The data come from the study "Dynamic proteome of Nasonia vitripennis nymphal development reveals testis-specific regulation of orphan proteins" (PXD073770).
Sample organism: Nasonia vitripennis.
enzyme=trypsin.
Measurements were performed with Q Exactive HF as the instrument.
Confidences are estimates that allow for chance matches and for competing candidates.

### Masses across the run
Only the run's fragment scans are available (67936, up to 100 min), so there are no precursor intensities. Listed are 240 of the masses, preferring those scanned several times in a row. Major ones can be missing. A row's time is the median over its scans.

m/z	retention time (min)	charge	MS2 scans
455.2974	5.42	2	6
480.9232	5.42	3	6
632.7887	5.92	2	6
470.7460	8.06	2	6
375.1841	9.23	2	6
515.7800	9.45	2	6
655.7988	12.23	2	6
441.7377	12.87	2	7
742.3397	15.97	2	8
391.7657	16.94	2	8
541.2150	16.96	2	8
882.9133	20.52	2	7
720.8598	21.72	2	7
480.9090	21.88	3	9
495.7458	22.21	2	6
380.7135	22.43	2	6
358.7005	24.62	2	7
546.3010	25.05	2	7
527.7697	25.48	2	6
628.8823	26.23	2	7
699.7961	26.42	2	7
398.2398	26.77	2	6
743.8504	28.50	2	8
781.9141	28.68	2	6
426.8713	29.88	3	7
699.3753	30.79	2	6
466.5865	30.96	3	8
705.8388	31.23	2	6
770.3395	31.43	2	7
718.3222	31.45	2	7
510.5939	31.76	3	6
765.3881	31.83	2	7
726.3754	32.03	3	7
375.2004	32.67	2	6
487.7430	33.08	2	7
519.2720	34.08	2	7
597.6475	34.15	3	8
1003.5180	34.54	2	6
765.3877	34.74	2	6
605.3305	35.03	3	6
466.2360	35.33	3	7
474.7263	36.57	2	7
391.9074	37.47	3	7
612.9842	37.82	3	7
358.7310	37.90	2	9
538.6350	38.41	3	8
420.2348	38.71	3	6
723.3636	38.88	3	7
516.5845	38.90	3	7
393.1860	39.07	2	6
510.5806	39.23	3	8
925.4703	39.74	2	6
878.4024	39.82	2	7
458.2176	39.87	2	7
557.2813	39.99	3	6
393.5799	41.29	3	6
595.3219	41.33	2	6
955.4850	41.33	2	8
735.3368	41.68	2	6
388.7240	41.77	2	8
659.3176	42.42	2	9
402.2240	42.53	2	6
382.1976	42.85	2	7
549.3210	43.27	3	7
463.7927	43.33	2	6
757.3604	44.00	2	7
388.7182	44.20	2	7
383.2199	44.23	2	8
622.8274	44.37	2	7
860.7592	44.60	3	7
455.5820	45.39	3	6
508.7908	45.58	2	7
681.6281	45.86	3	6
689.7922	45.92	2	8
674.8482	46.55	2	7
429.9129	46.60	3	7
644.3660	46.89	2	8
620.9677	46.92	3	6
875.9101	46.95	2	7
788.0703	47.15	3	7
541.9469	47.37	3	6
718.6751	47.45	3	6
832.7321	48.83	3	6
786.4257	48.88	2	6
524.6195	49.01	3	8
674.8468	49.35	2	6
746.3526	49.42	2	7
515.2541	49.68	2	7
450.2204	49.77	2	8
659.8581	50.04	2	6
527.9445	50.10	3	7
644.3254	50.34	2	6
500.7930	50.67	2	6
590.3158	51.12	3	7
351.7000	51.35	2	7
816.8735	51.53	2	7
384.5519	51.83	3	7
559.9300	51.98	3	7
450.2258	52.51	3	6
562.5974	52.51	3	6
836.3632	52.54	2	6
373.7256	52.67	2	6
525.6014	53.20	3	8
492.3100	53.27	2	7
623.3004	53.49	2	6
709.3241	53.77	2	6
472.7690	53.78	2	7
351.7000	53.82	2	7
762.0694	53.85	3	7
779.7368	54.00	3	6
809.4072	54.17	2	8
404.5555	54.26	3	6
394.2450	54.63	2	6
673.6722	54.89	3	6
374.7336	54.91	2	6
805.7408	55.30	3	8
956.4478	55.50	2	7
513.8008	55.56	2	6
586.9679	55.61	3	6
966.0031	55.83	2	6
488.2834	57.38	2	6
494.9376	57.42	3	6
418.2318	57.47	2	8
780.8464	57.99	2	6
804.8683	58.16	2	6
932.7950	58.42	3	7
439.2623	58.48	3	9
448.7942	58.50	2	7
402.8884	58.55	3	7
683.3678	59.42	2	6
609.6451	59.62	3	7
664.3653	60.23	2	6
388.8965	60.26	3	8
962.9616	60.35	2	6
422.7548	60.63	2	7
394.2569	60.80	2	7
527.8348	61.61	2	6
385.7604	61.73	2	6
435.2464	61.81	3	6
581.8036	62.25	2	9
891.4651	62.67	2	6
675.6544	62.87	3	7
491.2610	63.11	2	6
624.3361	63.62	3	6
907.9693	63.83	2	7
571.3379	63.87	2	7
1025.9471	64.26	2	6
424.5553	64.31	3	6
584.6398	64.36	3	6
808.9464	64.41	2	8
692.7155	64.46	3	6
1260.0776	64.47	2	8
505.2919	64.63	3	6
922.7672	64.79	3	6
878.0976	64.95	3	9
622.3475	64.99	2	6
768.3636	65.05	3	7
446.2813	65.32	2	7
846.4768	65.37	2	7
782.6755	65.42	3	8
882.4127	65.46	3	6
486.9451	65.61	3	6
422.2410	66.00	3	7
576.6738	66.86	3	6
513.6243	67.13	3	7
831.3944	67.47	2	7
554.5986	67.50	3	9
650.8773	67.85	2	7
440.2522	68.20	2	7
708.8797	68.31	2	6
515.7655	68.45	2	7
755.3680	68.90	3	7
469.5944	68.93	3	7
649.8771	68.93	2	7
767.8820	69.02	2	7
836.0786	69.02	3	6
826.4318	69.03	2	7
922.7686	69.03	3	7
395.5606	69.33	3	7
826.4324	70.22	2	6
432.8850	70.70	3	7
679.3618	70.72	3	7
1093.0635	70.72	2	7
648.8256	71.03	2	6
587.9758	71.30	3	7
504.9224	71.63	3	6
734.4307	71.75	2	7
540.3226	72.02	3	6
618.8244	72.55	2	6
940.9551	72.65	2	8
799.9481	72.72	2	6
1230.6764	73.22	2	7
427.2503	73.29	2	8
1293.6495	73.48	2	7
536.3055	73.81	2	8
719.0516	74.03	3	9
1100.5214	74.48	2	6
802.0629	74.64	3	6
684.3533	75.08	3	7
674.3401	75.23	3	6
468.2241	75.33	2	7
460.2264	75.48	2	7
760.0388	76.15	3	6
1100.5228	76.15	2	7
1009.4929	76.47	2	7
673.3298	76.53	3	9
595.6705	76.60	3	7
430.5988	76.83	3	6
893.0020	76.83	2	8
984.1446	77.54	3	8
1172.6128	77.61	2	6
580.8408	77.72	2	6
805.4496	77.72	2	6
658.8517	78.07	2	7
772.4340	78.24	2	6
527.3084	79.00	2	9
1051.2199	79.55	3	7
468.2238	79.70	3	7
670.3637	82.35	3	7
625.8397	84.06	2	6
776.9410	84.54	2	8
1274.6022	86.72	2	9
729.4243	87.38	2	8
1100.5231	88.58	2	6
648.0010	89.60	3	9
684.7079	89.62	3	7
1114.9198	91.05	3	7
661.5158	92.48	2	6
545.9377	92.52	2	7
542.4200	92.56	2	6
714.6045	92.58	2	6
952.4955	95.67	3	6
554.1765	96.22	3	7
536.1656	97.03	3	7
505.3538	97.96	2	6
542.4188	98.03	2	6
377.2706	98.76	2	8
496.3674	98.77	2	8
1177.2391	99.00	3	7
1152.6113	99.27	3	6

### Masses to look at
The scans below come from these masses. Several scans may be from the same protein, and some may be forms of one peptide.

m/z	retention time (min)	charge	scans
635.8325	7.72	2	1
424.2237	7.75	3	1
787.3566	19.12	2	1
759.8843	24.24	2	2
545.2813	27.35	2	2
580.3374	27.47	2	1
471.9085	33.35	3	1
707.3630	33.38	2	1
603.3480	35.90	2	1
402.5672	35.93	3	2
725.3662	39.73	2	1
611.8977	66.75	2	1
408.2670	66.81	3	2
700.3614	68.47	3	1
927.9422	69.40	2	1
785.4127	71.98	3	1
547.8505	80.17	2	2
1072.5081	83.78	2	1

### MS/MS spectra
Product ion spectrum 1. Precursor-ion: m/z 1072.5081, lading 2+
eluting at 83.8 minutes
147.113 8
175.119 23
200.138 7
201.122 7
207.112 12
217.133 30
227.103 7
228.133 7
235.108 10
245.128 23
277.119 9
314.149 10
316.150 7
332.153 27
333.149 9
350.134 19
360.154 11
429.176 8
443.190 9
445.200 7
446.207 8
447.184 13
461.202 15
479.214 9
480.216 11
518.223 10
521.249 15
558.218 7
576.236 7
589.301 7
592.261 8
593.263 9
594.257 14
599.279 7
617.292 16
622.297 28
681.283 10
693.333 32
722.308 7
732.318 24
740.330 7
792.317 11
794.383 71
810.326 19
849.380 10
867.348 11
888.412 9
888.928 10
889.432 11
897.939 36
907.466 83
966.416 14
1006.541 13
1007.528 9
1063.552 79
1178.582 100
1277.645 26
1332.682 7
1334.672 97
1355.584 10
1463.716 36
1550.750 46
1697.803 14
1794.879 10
Interpreted peaks: 175.119 -> y1, 521.249 -> y4, 622.297 -> y5, 693.333 -> y6, 794.383 -> y7, 907.466 -> y8, 1006.541 -> y9, 1063.552 -> y10, 1178.582 -> y11, 1277.645 -> y12, 1334.672 -> y13, 1463.716 -> y14, 1550.750 -> y15, 1697.803 -> y16, 1794.879 -> y17, 897.939 -> y17++, 235.108 -> b2, 350.134 -> b3, 447.184 -> b4, 594.257 -> b5, 681.283 -> b6, 810.326 -> b7, 867.348 -> b8, 966.416 -> b9, 888.928 -> y17-H2O++, 889.432 -> y17-NH3++, 429.176 -> b4-H2O, 576.236 -> b5-H2O, 792.317 -> b7-H2O, 207.112 -> a2, 217.133 -> internal PF-CO, 245.128 -> internal PF, 360.154 -> internal FDP, 461.202 -> internal PFSE, 518.223 -> internal PFSEG, 617.292 -> internal PFSEGV
ID: SFDPFSEGVDGVITATC(+57.02)SVR, probability 0.90
From: 1-phosphatidylinositol 4,5-bisphosphate phosphodiesterase (A0A7M7HA58)

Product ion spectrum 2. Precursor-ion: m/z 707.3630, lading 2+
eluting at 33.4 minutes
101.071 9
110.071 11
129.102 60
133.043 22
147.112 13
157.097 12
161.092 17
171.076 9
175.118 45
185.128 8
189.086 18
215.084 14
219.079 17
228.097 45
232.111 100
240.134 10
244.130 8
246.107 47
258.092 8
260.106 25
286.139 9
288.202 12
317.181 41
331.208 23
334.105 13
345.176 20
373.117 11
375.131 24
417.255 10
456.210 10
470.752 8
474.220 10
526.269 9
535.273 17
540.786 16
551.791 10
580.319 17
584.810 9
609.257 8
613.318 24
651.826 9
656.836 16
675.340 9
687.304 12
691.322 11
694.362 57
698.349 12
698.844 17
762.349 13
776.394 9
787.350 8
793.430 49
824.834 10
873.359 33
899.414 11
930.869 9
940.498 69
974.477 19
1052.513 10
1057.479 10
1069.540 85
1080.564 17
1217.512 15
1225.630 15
Interpreted peaks: 175.118 -> y1, 417.255 -> y3, 580.319 -> y4, 694.362 -> y5, 793.430 -> y6, 940.498 -> y7, 470.752 -> y7++, 1069.540 -> y8, 535.273 -> y8++, 584.810 -> y9++, 1225.630 -> y10, 613.318 -> y10++, 656.836 -> y11++, 189.086 -> b2, 246.107 -> b3, 345.176 -> b4, 474.220 -> b5, 1052.513 -> y8-NH3, 526.269 -> y8-H2O++, 171.076 -> b2-H2O, 228.097 -> b3-H2O, 456.210 -> b5-H2O, 161.092 -> a2, 317.181 -> a4, 698.349 -> precursor-H2O++, 698.844 -> precursor-NH3++, 129.102 -> internal GV-CO, 157.097 -> internal GV, 244.130 -> internal SGV, 286.139 -> internal GVE
ID: TSGVEFVNYNKR, probability 0.99
From: 1-phosphatidylinositol 4,5-bisphosphate phosphodiesterase (A0A7M7HA58)

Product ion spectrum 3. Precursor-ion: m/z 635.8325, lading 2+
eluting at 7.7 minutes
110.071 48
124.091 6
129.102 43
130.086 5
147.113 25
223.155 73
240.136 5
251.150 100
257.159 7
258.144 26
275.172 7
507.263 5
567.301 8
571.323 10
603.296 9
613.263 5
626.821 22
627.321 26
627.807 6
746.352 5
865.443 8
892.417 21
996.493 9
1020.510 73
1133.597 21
Interpreted peaks: 147.113 -> y1, 275.172 -> y2, 507.263 -> y4, 892.417 -> y7, 1020.510 -> y8, 1133.597 -> y9, 567.301 -> y9++, 251.150 -> b2, 865.443 -> b7, 996.493 -> b8, 129.102 -> y1-H2O, 130.086 -> y1-NH3, 257.159 -> y2-H2O, 258.144 -> y2-NH3, 746.352 -> y6-NH3, 223.155 -> a2, 626.821 -> precursor-H2O++, 627.321 -> precursor-NH3++, 110.071 -> H immonium
ID: HLKEQQTMQK, probability 0.99
From: 1-phosphatidylinositol 4,5-bisphosphate phosphodiesterase (A0A7M7HA58)

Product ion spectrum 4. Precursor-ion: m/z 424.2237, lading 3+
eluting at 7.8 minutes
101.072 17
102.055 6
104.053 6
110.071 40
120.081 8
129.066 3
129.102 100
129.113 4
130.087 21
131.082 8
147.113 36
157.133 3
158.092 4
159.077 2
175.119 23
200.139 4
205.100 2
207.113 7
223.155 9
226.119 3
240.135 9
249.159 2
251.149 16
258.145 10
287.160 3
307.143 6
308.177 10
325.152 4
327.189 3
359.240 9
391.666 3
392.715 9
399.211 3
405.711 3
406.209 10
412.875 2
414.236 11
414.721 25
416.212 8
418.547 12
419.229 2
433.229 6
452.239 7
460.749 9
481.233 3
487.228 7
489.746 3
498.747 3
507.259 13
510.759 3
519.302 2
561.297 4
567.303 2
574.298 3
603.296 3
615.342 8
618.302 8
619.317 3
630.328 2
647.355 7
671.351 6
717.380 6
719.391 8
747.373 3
The same neutral mass as scan 3, at another charge and at about the same time. The peaks in common include scan 3's b2, y1, y4 and y9++.
Interpreted peaks: 147.113 -> y1, 406.209 -> y3, 507.259 -> y4, 510.759 -> y8++, 567.303 -> y9++, 251.149 -> b2, 433.229 -> b7++, 498.747 -> b8++, 129.102 -> y1-H2O, 130.087 -> y1-NH3, 258.145 -> y2-NH3, 619.317 -> b5-NH3, 747.373 -> b6-NH3, 489.746 -> b8-H2O++, 223.155 -> a2, 418.547 -> precursor-NH3+++, 101.072 -> Q immonium, 102.055 -> E immonium, 104.053 -> M immonium, 110.071 -> H immonium
ID: HLKEQQTMQK, probability 0.99
From: 1-phosphatidylinositol 4,5-bisphosphate phosphodiesterase (A0A7M7HA58)

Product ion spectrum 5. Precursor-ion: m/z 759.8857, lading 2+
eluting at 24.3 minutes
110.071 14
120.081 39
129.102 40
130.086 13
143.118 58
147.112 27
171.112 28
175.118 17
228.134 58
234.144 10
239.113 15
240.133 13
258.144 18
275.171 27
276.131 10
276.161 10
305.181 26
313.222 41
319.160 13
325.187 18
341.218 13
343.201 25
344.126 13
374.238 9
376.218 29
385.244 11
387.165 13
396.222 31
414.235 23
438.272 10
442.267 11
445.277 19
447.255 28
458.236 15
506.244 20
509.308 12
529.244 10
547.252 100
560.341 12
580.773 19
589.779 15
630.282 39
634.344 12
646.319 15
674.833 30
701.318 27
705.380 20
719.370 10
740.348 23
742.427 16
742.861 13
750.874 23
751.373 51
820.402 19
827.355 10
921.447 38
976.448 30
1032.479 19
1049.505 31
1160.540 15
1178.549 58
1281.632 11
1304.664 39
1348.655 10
Interpreted peaks: 147.112 -> y1, 506.244 -> y4, 634.344 -> y5, 705.380 -> y6, 820.402 -> y7, 921.447 -> y8, 1049.505 -> y9, 1178.549 -> y10, 589.779 -> y10++, 646.319 -> y11++, 1348.655 -> y12, 674.833 -> y12++, 171.112 -> b2, 228.134 -> b3, 341.218 -> b4, 129.102 -> y1-H2O, 130.086 -> y1-NH3, 258.144 -> y2-H2O, 1032.479 -> y9-NH3, 1160.540 -> y10-H2O, 580.773 -> y10-H2O++, 143.118 -> a2, 313.222 -> a4, 750.874 -> precursor-H2O++, 751.373 -> precursor-NH3++
ID: GLGIEQTDAKTEEK, probability 0.99
From: 1-phosphatidylinositol 4,5-bisphosphate phosphodiesterase (A0A7M7HA58)

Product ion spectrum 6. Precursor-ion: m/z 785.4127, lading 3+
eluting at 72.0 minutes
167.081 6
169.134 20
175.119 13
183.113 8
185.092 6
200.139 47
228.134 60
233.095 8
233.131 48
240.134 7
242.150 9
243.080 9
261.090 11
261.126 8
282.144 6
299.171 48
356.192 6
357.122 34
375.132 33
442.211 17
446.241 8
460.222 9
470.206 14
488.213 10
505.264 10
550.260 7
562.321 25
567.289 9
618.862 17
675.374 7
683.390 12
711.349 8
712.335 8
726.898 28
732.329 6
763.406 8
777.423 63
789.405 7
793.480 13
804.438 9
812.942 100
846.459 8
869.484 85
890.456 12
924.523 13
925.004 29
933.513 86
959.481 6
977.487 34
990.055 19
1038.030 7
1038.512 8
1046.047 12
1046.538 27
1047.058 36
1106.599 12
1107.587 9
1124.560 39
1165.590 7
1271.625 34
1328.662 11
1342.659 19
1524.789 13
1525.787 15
Interpreted peaks: 793.480 -> y6, 1165.590 -> y9, 1328.662 -> y10, 1524.789 -> y12, 1046.047 -> y18++, 261.126 -> b2, 763.406 -> b8-CH4SO, 233.131 -> a2, 1525.787 -> y12 13C
ID: M(+15.99)IPANGLNPVYNEEPFVFRK selected as M+3, probability 0.30 or M(+15.99)IPAN(+0.98)GLNPVYNEEPFVFRK selected as M+2, probability 0.10
Either deamidation, or the instrument picked a heavier isotope.
From: 1-phosphatidylinositol 4,5-bisphosphate phosphodiesterase (A0A7M7HA58), if the peptide is right

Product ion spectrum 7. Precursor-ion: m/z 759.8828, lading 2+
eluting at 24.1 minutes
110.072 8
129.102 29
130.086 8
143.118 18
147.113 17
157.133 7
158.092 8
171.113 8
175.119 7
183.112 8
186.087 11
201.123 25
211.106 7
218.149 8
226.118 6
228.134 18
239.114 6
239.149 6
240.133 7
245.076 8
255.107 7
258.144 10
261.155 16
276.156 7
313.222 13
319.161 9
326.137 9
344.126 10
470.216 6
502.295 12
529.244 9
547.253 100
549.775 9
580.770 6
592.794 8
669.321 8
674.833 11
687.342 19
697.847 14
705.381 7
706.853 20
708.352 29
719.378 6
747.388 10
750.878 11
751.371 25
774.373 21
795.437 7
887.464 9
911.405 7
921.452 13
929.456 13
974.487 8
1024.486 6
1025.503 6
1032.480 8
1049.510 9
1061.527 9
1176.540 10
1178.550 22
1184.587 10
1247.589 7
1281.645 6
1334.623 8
The same precursor as scan 5 and at about the same time. Shared peaks include scan 5's b2, b3, y1, y6, y8, y9, y10 and y12++.
Interpreted peaks: 147.113 -> y1, 276.156 -> y2, 705.381 -> y6, 921.452 -> y8, 1049.510 -> y9, 1178.550 -> y10, 674.833 -> y12++, 171.113 -> b2, 228.134 -> b3, 129.102 -> y1-H2O, 130.086 -> y1-NH3, 258.144 -> y2-H2O, 1032.480 -> y9-NH3, 580.770 -> y10-H2O++, 143.118 -> a2, 750.878 -> precursor-H2O++, 751.371 -> precursor-NH3++
ID: GLGIEQTDAKTEEK, probability 0.99
From: 1-phosphatidylinositol 4,5-bisphosphate phosphodiesterase (A0A7M7HA58)

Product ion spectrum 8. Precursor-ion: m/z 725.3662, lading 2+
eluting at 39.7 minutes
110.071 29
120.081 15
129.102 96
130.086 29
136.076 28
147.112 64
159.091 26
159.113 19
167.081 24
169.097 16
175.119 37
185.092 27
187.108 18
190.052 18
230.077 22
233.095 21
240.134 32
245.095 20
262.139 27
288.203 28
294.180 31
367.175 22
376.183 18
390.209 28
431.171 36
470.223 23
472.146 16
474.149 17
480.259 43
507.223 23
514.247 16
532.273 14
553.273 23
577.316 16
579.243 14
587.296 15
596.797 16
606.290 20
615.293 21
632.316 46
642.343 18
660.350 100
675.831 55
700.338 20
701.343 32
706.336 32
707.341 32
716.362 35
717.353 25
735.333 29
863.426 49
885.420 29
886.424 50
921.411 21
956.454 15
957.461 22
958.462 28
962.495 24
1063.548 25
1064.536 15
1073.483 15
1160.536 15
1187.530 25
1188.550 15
Interpreted peaks: 147.112 -> y1, 262.139 -> y2, 376.183 -> y3, 507.223 -> y4, 606.290 -> y5, 735.333 -> y6, 863.426 -> y7, 962.495 -> y8, 1063.548 -> y9, 532.273 -> y9++, 596.797 -> y10++, 632.316 -> y11++, 675.831 -> y12++, 187.108 -> b2, 587.296 -> b6, 129.102 -> y1-H2O, 130.086 -> y1-NH3, 169.097 -> b2-H2O, 240.134 -> b3-H2O, 470.223 -> b5-H2O, 159.113 -> a2, 716.362 -> precursor-H2O++
ID: VSAETVKEVMNDK, probability 0.99
From: 1-phosphatidylinositol 4,5-bisphosphate phosphodiesterase (A0A7M7HA58)

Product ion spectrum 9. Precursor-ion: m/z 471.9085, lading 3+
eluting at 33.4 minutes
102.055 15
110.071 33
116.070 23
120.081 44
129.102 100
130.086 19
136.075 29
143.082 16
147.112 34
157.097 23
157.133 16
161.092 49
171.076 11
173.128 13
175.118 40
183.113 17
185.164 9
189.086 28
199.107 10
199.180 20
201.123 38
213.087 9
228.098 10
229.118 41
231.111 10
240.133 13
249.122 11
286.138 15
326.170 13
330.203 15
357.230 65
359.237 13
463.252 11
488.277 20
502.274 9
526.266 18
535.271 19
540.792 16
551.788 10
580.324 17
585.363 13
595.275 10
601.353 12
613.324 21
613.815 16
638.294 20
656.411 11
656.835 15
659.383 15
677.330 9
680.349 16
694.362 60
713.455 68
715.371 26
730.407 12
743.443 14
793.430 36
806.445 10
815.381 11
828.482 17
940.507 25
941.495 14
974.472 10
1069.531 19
The same neutral mass as scan 2, in a different charge state and at about the same time. The peaks in common include scan 2's y4, y5, y6, y7, y8, y8++, y10++ and y11++.
Interpreted peaks: 175.118 -> y1, 580.324 -> y4, 694.362 -> y5, 793.430 -> y6, 940.507 -> y7, 1069.531 -> y8, 535.271 -> y8++, 613.324 -> y10++, 656.835 -> y11++, 189.086 -> b2, 677.330 -> y5-NH3, 526.266 -> y8-H2O++, 171.076 -> b2-H2O, 228.098 -> b3-H2O, 161.092 -> a2, 286.138 -> internal GVE, 102.055 -> E immonium, 120.081 -> F immonium, 136.075 -> Y immonium
ID: TSGVEFVNYNKR, probability 0.99
From: 1-phosphatidylinositol 4,5-bisphosphate phosphodiesterase (A0A7M7HA58)

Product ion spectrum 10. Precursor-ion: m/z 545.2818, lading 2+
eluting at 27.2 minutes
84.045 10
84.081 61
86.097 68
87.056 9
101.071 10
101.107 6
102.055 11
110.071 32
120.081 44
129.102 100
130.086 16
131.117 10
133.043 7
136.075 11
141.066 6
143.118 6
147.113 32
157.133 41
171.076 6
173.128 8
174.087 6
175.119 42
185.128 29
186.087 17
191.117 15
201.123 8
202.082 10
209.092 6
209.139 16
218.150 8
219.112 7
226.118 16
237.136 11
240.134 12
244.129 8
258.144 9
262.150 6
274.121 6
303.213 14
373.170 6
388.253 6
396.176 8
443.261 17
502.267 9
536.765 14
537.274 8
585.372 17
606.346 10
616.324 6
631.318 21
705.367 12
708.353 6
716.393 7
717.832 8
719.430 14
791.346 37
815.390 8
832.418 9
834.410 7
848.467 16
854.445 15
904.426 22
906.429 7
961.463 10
Interpreted peaks: 147.113 -> y1, 388.253 -> y3, 832.418 -> y6, 961.463 -> y7, 258.144 -> b2, 815.390 -> b6, 129.102 -> y1-H2O, 130.086 -> y1-NH3, 240.134 -> b2-H2O, 101.107 -> a1, 536.765 -> precursor-NH3++, 84.045 -> E-H2O immonium, 84.081 -> K-NH3 immonium, 86.097 -> L/I immonium, 101.071 -> Q immonium, 102.055 -> E immonium
ID: KEEWELQK, probability 0.85
From: 1-phosphatidylinositol 4,5-bisphosphate phosphodiesterase (A0A7M7HA58)

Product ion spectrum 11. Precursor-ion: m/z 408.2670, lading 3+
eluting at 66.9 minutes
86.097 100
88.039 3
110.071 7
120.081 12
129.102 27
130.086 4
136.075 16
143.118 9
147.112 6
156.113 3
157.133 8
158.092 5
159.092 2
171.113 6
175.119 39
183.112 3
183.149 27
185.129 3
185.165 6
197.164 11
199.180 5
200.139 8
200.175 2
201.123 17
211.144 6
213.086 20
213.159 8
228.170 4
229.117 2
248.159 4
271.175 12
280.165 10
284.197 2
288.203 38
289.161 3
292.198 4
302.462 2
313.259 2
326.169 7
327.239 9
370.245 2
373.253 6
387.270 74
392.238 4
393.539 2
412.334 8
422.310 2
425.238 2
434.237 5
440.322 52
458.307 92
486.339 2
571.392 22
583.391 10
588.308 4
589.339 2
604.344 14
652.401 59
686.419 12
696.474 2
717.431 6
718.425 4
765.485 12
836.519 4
Interpreted peaks: 175.119 -> y1, 288.203 -> y2, 387.270 -> y3, 458.307 -> y4, 571.392 -> y5, 686.419 -> y6, 392.238 -> y7++, 228.170 -> b2, 327.239 -> b3, 440.322 -> b4, 652.401 -> b6, 765.485 -> b7, 836.519 -> b8, 158.092 -> y1-NH3, 271.175 -> y2-NH3, 370.245 -> y3-NH3, 211.144 -> b2-NH3, 422.310 -> b4-H2O, 200.175 -> a2, 143.118 -> internal AV-CO, 157.133 -> internal LA-CO, 171.113 -> internal AV, 185.129 -> internal LA, 185.165 -> internal VL-CO, 201.123 -> internal DL-CO, 213.086 -> internal PD, 213.159 -> internal VL, 229.117 -> internal DL, 284.197 -> internal LAV, 326.169 -> internal LPD, 425.238 -> internal VLPD, 86.097 -> L/I immonium, 88.039 -> D immonium
ID: KVVLPDLAVLR, probability 0.99
From: 1-phosphatidylinositol 4,5-bisphosphate phosphodiesterase (A0A7M7HA58)
Probable co-eluting peptide: NLGLKIPLVVR, charge 3, m/z 407.94; its peaks: 373.253 -> y3, 486.339 -> y4, 583.391 -> y5, 696.474 -> y6

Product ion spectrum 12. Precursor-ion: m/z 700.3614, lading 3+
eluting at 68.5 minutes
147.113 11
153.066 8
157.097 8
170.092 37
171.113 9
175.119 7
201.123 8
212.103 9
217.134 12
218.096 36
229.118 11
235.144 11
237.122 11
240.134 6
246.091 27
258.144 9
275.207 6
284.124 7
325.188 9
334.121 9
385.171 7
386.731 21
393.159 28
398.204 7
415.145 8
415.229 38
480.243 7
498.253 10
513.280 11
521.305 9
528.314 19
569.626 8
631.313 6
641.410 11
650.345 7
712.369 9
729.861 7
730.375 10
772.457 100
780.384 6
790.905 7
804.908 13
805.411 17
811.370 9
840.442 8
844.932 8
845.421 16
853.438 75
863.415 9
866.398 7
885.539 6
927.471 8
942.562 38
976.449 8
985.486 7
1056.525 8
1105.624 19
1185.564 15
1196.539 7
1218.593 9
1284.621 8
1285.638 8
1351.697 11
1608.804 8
Interpreted peaks: 147.113 -> y1, 275.207 -> y2, 772.457 -> y7, 386.731 -> y7++, 885.539 -> y8, 942.562 -> y9, 1105.624 -> y10, 1351.697 -> y12, 157.097 -> b2, 258.144 -> b3, 863.415 -> b8, 240.134 -> b3-H2O, 631.313 -> b6-H2O, 730.375 -> b7-H2O, 976.449 -> b9-H2O, 284.124 -> internal PAD, 385.171 -> internal PADT, 498.253 -> internal PADTI
ID: VGTYVEVDMYGLPADTIKK, probability 0.99
From: 1-phosphatidylinositol 4,5-bisphosphate phosphodiesterase (A0A7M7HA58)
Probable co-eluting peptide: NMFPPNLVEAC(+57.02)IAQHQTK, charge 3, m/z 700.01; its peaks: 246.091 -> b2, 393.159 -> b3, 513.280 -> y4, 712.369 -> y6, 985.486 -> y8, 1056.525 -> y9, 1185.564 -> y10, 1608.804 -> y14

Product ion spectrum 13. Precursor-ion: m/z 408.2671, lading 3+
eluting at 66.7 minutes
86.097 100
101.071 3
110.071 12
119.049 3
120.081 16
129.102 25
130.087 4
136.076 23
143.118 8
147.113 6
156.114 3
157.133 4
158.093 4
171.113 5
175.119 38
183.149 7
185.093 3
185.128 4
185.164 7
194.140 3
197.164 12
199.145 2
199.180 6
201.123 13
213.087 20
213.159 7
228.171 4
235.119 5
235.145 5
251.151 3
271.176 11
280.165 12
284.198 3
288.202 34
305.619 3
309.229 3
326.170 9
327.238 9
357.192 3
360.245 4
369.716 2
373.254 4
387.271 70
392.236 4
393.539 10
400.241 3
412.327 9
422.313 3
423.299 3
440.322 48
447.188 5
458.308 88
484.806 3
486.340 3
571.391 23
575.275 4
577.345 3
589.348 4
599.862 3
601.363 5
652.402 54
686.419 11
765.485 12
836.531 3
The same precursor as scan 11 and at about the same time. Recurring here: scan 11's b7, y1, y2, y3, y4, y5, y6 and y7++.
Interpreted peaks: 175.119 -> y1, 288.202 -> y2, 387.271 -> y3, 194.140 -> y3++, 458.308 -> y4, 571.391 -> y5, 686.419 -> y6, 392.236 -> y7++, 228.171 -> b2, 327.238 -> b3, 440.322 -> b4, 652.402 -> b6, 765.485 -> b7, 158.093 -> y1-NH3, 271.176 -> y2-NH3, 309.229 -> b3-H2O, 422.313 -> b4-H2O, 423.299 -> b4-NH3, 412.327 -> a4, 143.118 -> internal AV-CO, 157.133 -> internal LA-CO, 171.113 -> internal AV, 185.093 -> internal PD-CO, 185.128 -> internal LA, 185.164 -> internal VL-CO, 199.145 -> internal VV, 213.087 -> internal PD, 213.159 -> internal VL, 284.198 -> internal LAV, 326.170 -> internal LPD, 86.097 -> L/I immonium
ID: KVVLPDLAVLR, probability 0.99
From: 1-phosphatidylinositol 4,5-bisphosphate phosphodiesterase (A0A7M7HA58)

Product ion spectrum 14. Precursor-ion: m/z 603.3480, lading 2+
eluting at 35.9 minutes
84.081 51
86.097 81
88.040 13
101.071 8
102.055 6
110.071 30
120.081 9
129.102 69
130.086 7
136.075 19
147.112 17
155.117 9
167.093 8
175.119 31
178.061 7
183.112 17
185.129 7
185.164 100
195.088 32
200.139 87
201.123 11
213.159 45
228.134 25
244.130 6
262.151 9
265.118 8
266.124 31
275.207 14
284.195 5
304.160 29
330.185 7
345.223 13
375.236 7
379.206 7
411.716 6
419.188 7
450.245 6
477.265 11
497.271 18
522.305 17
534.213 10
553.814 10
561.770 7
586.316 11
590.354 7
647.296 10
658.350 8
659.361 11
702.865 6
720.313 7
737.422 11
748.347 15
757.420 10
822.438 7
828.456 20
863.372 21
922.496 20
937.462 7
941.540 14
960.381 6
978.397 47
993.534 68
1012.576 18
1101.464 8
Interpreted peaks: 147.112 -> y1, 275.207 -> y2, 477.265 -> y4, 590.354 -> y5, 737.422 -> y6, 922.496 -> y8, 993.534 -> y9, 497.271 -> y9++, 553.814 -> y10++, 213.159 -> b2, 284.195 -> b3, 129.102 -> y1-H2O, 130.086 -> y1-NH3, 185.164 -> a2, 84.081 -> K-NH3 immonium, 86.097 -> L/I immonium, 88.040 -> D immonium, 101.071 -> Q immonium, 120.081 -> F immonium
ID: VIAGQFLSDKK, probability 0.99
From: 1-phosphatidylinositol 4,5-bisphosphate phosphodiesterase (A0A7M7HA58)

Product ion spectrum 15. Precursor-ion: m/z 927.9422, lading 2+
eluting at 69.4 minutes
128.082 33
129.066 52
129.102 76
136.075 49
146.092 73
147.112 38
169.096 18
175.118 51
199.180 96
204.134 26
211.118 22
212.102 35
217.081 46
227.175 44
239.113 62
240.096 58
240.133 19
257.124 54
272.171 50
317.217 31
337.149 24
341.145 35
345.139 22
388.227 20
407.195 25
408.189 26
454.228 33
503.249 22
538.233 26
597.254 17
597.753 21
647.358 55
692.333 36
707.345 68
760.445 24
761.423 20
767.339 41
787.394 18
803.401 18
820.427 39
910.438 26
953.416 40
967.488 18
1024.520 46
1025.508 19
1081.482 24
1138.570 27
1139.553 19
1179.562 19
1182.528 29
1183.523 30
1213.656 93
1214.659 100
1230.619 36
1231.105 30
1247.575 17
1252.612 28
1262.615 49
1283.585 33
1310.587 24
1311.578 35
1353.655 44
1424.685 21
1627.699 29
Interpreted peaks: 147.112 -> y1, 407.195 -> y3, 538.233 -> y4, 767.339 -> y6, 953.416 -> y7, 1081.482 -> y8, 1182.528 -> y9, 1283.585 -> y10, 1627.699 -> y13, 227.175 -> b2, 129.102 -> y1-H2O, 199.180 -> a2, 1183.523 -> y9 13C
ID: LISEQTTQWTQMMEK selected as M+1, probability 0.99
From: 1-phosphatidylinositol 4,5-bisphosphate phosphodiesterase (A0A7M7HA58)

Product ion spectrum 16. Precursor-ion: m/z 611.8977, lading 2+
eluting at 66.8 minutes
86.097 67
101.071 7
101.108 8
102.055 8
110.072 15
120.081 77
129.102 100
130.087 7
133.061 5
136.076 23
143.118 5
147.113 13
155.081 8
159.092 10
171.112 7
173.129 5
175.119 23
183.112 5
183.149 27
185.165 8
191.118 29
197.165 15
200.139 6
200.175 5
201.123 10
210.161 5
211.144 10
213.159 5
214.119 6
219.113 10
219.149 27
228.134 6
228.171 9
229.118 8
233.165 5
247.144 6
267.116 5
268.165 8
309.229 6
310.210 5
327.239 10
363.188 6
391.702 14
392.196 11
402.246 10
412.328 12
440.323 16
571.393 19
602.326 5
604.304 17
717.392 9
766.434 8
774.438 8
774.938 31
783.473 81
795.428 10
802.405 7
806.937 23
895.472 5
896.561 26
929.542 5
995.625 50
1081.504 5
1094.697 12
Same neutral mass as scan 13, in a different charge state and at about the same time. Recurring here: scan 13's b2, b3, b4, y1 and y5.
Interpreted peaks: 175.119 -> y1, 571.393 -> y5, 783.473 -> y7, 896.561 -> y8, 995.625 -> y9, 1094.697 -> y10, 228.171 -> b2, 327.239 -> b3, 440.323 -> b4, 210.161 -> b2-H2O, 211.144 -> b2-NH3, 309.229 -> b3-H2O, 310.210 -> b3-NH3, 101.108 -> a1, 200.175 -> a2, 412.328 -> a4, 86.097 -> L/I immonium
ID: KVVLPDLAVLR, probability 0.99
From: 1-phosphatidylinositol 4,5-bisphosphate phosphodiesterase (A0A7M7HA58)

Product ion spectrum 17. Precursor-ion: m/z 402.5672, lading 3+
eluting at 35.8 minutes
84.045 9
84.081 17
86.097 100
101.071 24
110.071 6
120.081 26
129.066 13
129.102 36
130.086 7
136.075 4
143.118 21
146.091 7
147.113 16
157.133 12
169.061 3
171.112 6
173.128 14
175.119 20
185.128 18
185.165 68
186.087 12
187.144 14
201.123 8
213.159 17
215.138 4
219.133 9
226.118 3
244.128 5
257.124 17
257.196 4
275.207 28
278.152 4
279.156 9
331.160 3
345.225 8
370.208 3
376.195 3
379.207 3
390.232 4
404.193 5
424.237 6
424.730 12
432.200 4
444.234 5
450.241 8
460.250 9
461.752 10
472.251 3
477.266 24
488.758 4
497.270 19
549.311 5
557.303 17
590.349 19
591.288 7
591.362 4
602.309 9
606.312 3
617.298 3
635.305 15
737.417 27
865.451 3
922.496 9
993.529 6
Same neutral mass as scan 14, in a different charge state and at about the same time. Shared peaks include that scan's y1, y2, y4, y5, y6, y8, y9 and y9++.
Interpreted peaks: 147.113 -> y1, 275.207 -> y2, 390.232 -> y3, 477.266 -> y4, 590.349 -> y5, 737.417 -> y6, 922.496 -> y8, 461.752 -> y8++, 993.529 -> y9, 497.270 -> y9++, 213.159 -> b2, 129.102 -> y1-H2O, 130.086 -> y1-NH3, 257.196 -> y2-H2O, 424.237 -> y7-H2O++, 424.730 -> y7-NH3++, 488.758 -> y9-NH3++, 185.165 -> a2, 129.066 -> internal AG, 157.133 -> internal IA-CO, 173.128 -> internal LS-CO, 185.128 -> internal IA, 186.087 -> internal GQ, 201.123 -> internal LS, 244.128 -> internal DK, 257.124 -> internal AGQ, 331.160 -> internal SDK, 370.208 -> internal IAGQ, 404.193 -> internal AGQF, 84.045 -> Q-NH3 immonium, 84.081 -> K-NH3 immonium, 86.097 -> L/I immonium, 101.071 -> Q immonium, 120.081 -> F immonium
ID: VIAGQFLSDKK, probability 0.99
From: 1-phosphatidylinositol 4,5-bisphosphate phosphodiesterase (A0A7M7HA58)

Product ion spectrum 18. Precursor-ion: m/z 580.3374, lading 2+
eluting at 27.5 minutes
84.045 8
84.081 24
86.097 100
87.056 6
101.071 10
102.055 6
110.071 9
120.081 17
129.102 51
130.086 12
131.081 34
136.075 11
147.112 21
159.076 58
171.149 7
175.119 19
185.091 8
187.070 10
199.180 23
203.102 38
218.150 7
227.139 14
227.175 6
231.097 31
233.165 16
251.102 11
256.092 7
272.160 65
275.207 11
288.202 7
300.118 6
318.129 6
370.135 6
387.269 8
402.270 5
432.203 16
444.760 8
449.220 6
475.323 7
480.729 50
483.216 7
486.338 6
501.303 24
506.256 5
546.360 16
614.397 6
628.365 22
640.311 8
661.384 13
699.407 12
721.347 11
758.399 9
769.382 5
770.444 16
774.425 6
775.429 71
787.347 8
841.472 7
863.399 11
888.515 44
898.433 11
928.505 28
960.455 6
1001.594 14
Interpreted peaks: 147.112 -> y1, 275.207 -> y2, 475.323 -> y4, 546.360 -> y5, 661.384 -> y6, 775.429 -> y7, 888.515 -> y8, 444.760 -> y8++, 1001.594 -> y9, 501.303 -> y9++, 159.076 -> b2, 272.160 -> b3, 129.102 -> y1-H2O, 130.086 -> y1-NH3, 758.399 -> y7-NH3, 131.081 -> a2, 187.070 -> internal DA, 199.180 -> internal LI-CO, 227.175 -> internal LI, 84.081 -> K-NH3 immonium, 86.097 -> L/I immonium, 87.056 -> N immonium
ID: SALINDASIKK, probability 0.99
From: 1-phosphatidylinositol 4,5-bisphosphate phosphodiesterase (A0A7M7HA58)

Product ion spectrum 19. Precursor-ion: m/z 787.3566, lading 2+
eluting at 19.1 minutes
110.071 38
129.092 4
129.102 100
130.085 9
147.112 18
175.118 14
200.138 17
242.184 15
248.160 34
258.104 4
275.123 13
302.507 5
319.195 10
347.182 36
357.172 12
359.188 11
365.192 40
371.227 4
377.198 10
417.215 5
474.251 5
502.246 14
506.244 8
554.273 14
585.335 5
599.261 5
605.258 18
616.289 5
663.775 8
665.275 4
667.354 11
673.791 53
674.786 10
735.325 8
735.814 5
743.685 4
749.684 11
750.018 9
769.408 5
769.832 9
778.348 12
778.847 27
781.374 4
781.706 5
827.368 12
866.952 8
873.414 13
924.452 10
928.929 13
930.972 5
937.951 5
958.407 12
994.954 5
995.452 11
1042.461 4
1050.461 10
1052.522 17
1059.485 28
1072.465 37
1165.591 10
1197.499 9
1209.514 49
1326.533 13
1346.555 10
Interpreted peaks: 147.112 -> y1, 248.160 -> y2, 377.198 -> y3, 506.244 -> y4, 827.368 -> y7, 958.407 -> y8, 1072.465 -> y9, 1209.514 -> y10, 605.258 -> y10++, 1346.555 -> y11, 673.791 -> y11++, 365.192 -> b3, 502.246 -> b4, 616.289 -> b5, 1197.499 -> b10, 599.261 -> b10++, 1326.533 -> b11, 663.775 -> b11++, 129.102 -> y1-H2O, 130.085 -> y1-NH3, 359.188 -> y3-H2O, 665.275 -> y11-NH3++, 347.182 -> b3-H2O, 1050.461 -> b9-H2O, 200.138 -> a2, 474.251 -> a4, 778.348 -> precursor-H2O++, 778.847 -> precursor-NH3++, 275.123 -> internal HH, 110.071 -> H immonium
ID: NIHHNMSSFEETK, probability 0.99
From: 1-phosphatidylinositol 4,5-bisphosphate phosphodiesterase (A0A7M7HA58)
Probable co-eluting peptide: LKEDQGNSQGHLQQELHNQR, charge 3, m/z 787.05; its peaks: 175.118 -> y1, 242.184 -> b2, 371.227 -> b3, 417.215 -> y3, 554.273 -> y4, 667.354 -> y5, 924.452 -> y7, 1052.522 -> y8, 1165.591 -> y9

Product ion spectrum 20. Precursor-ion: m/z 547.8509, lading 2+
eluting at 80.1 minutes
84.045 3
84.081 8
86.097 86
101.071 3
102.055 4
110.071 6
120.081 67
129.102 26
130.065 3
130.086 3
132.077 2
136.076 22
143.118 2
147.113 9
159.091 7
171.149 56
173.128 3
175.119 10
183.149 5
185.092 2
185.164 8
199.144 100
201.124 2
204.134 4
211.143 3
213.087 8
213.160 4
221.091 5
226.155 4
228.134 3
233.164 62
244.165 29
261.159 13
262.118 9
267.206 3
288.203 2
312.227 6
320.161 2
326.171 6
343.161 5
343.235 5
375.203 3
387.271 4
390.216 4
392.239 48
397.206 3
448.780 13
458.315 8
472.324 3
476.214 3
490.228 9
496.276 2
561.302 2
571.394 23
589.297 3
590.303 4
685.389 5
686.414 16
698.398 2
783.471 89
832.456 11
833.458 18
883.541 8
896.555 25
Relative to scan 11, this peptide measures about 128.09 Da lighter. Recurring here: that scan's y1, y2, y3, y5, y6 and y7++. Shifted by that mass: that scan's b3 to 199.144 (b2 here), b4 to 312.227 (b3 here).
Interpreted peaks: 175.119 -> y1, 288.203 -> y2, 387.271 -> y3, 571.394 -> y5, 686.414 -> y6, 783.471 -> y7, 392.239 -> y7++, 896.555 -> y8, 448.780 -> y8++, 199.144 -> b2, 312.227 -> b3, 171.149 -> a2, 183.149 -> internal LP-CO, 185.092 -> internal PD-CO, 185.164 -> internal VL-CO, 211.143 -> internal LP, 213.087 -> internal PD, 213.160 -> internal VL, 326.171 -> internal LPD, 397.206 -> internal PDLA, 496.276 -> internal PDLAV, 86.097 -> L/I immonium
ID: VVLPDLAVLR, probability 0.99
From: 1-phosphatidylinositol 4,5-bisphosphate phosphodiesterase (A0A7M7HA58)

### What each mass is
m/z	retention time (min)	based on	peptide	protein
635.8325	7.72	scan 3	HLKEQQTMQK	1-phosphatidylinositol 4,5-bisphosphate phosphodiesterase (A0A7M7HA58)
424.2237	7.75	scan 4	HLKEQQTMQK	1-phosphatidylinositol 4,5-bisphosphate phosphodiesterase (A0A7M7HA58)
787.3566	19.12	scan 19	NIHHNMSSFEETK	1-phosphatidylinositol 4,5-bisphosphate phosphodiesterase (A0A7M7HA58)
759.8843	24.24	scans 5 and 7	GLGIEQTDAKTEEK	1-phosphatidylinositol 4,5-bisphosphate phosphodiesterase (A0A7M7HA58)
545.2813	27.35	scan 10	KEEWELQK	1-phosphatidylinositol 4,5-bisphosphate phosphodiesterase (A0A7M7HA58)
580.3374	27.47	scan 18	SALINDASIKK	1-phosphatidylinositol 4,5-bisphosphate phosphodiesterase (A0A7M7HA58)
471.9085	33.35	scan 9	TSGVEFVNYNKR	1-phosphatidylinositol 4,5-bisphosphate phosphodiesterase (A0A7M7HA58)
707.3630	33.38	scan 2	TSGVEFVNYNKR	1-phosphatidylinositol 4,5-bisphosphate phosphodiesterase (A0A7M7HA58)
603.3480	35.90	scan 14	VIAGQFLSDKK	1-phosphatidylinositol 4,5-bisphosphate phosphodiesterase (A0A7M7HA58)
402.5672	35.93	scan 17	VIAGQFLSDKK	1-phosphatidylinositol 4,5-bisphosphate phosphodiesterase (A0A7M7HA58)
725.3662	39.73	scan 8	VSAETVKEVMNDK	1-phosphatidylinositol 4,5-bisphosphate phosphodiesterase (A0A7M7HA58)
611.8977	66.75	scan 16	KVVLPDLAVLR	1-phosphatidylinositol 4,5-bisphosphate phosphodiesterase (A0A7M7HA58)
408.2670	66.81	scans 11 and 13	KVVLPDLAVLR	1-phosphatidylinositol 4,5-bisphosphate phosphodiesterase (A0A7M7HA58)
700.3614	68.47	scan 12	VGTYVEVDMYGLPADTIKK	1-phosphatidylinositol 4,5-bisphosphate phosphodiesterase (A0A7M7HA58)
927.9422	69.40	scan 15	LISEQTTQWTQMMEK selected as M+1	1-phosphatidylinositol 4,5-bisphosphate phosphodiesterase (A0A7M7HA58)
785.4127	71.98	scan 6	M(+15.99)IPANGLNPVYNEEPFVFRK selected as M+3 (only a guess)	1-phosphatidylinositol 4,5-bisphosphate phosphodiesterase (A0A7M7HA58), if the peptide is right
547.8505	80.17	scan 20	VVLPDLAVLR	1-phosphatidylinositol 4,5-bisphosphate phosphodiesterase (A0A7M7HA58)
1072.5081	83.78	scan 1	SFDPFSEGVDGVITATC(+57.02)SVR	1-phosphatidylinositol 4,5-bisphosphate phosphodiesterase (A0A7M7HA58)

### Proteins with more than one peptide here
- Scans 1, 2, 3, 4, 5, 7, 8, 9, 10, 11, 12, 13, 14, 15, 16, 17, 18, 19 and 20: 13 peptides of 1-phosphatidylinositol 4,5-bisphosphate phosphodiesterase (A0A7M7HA58). These scans cover residues 563-575, 582-593, 662-711, 736-746, 829-842, 889-898, 914-939, 942-949 and 992-1004 of its 1084 residues. Scan 6 may belong here too.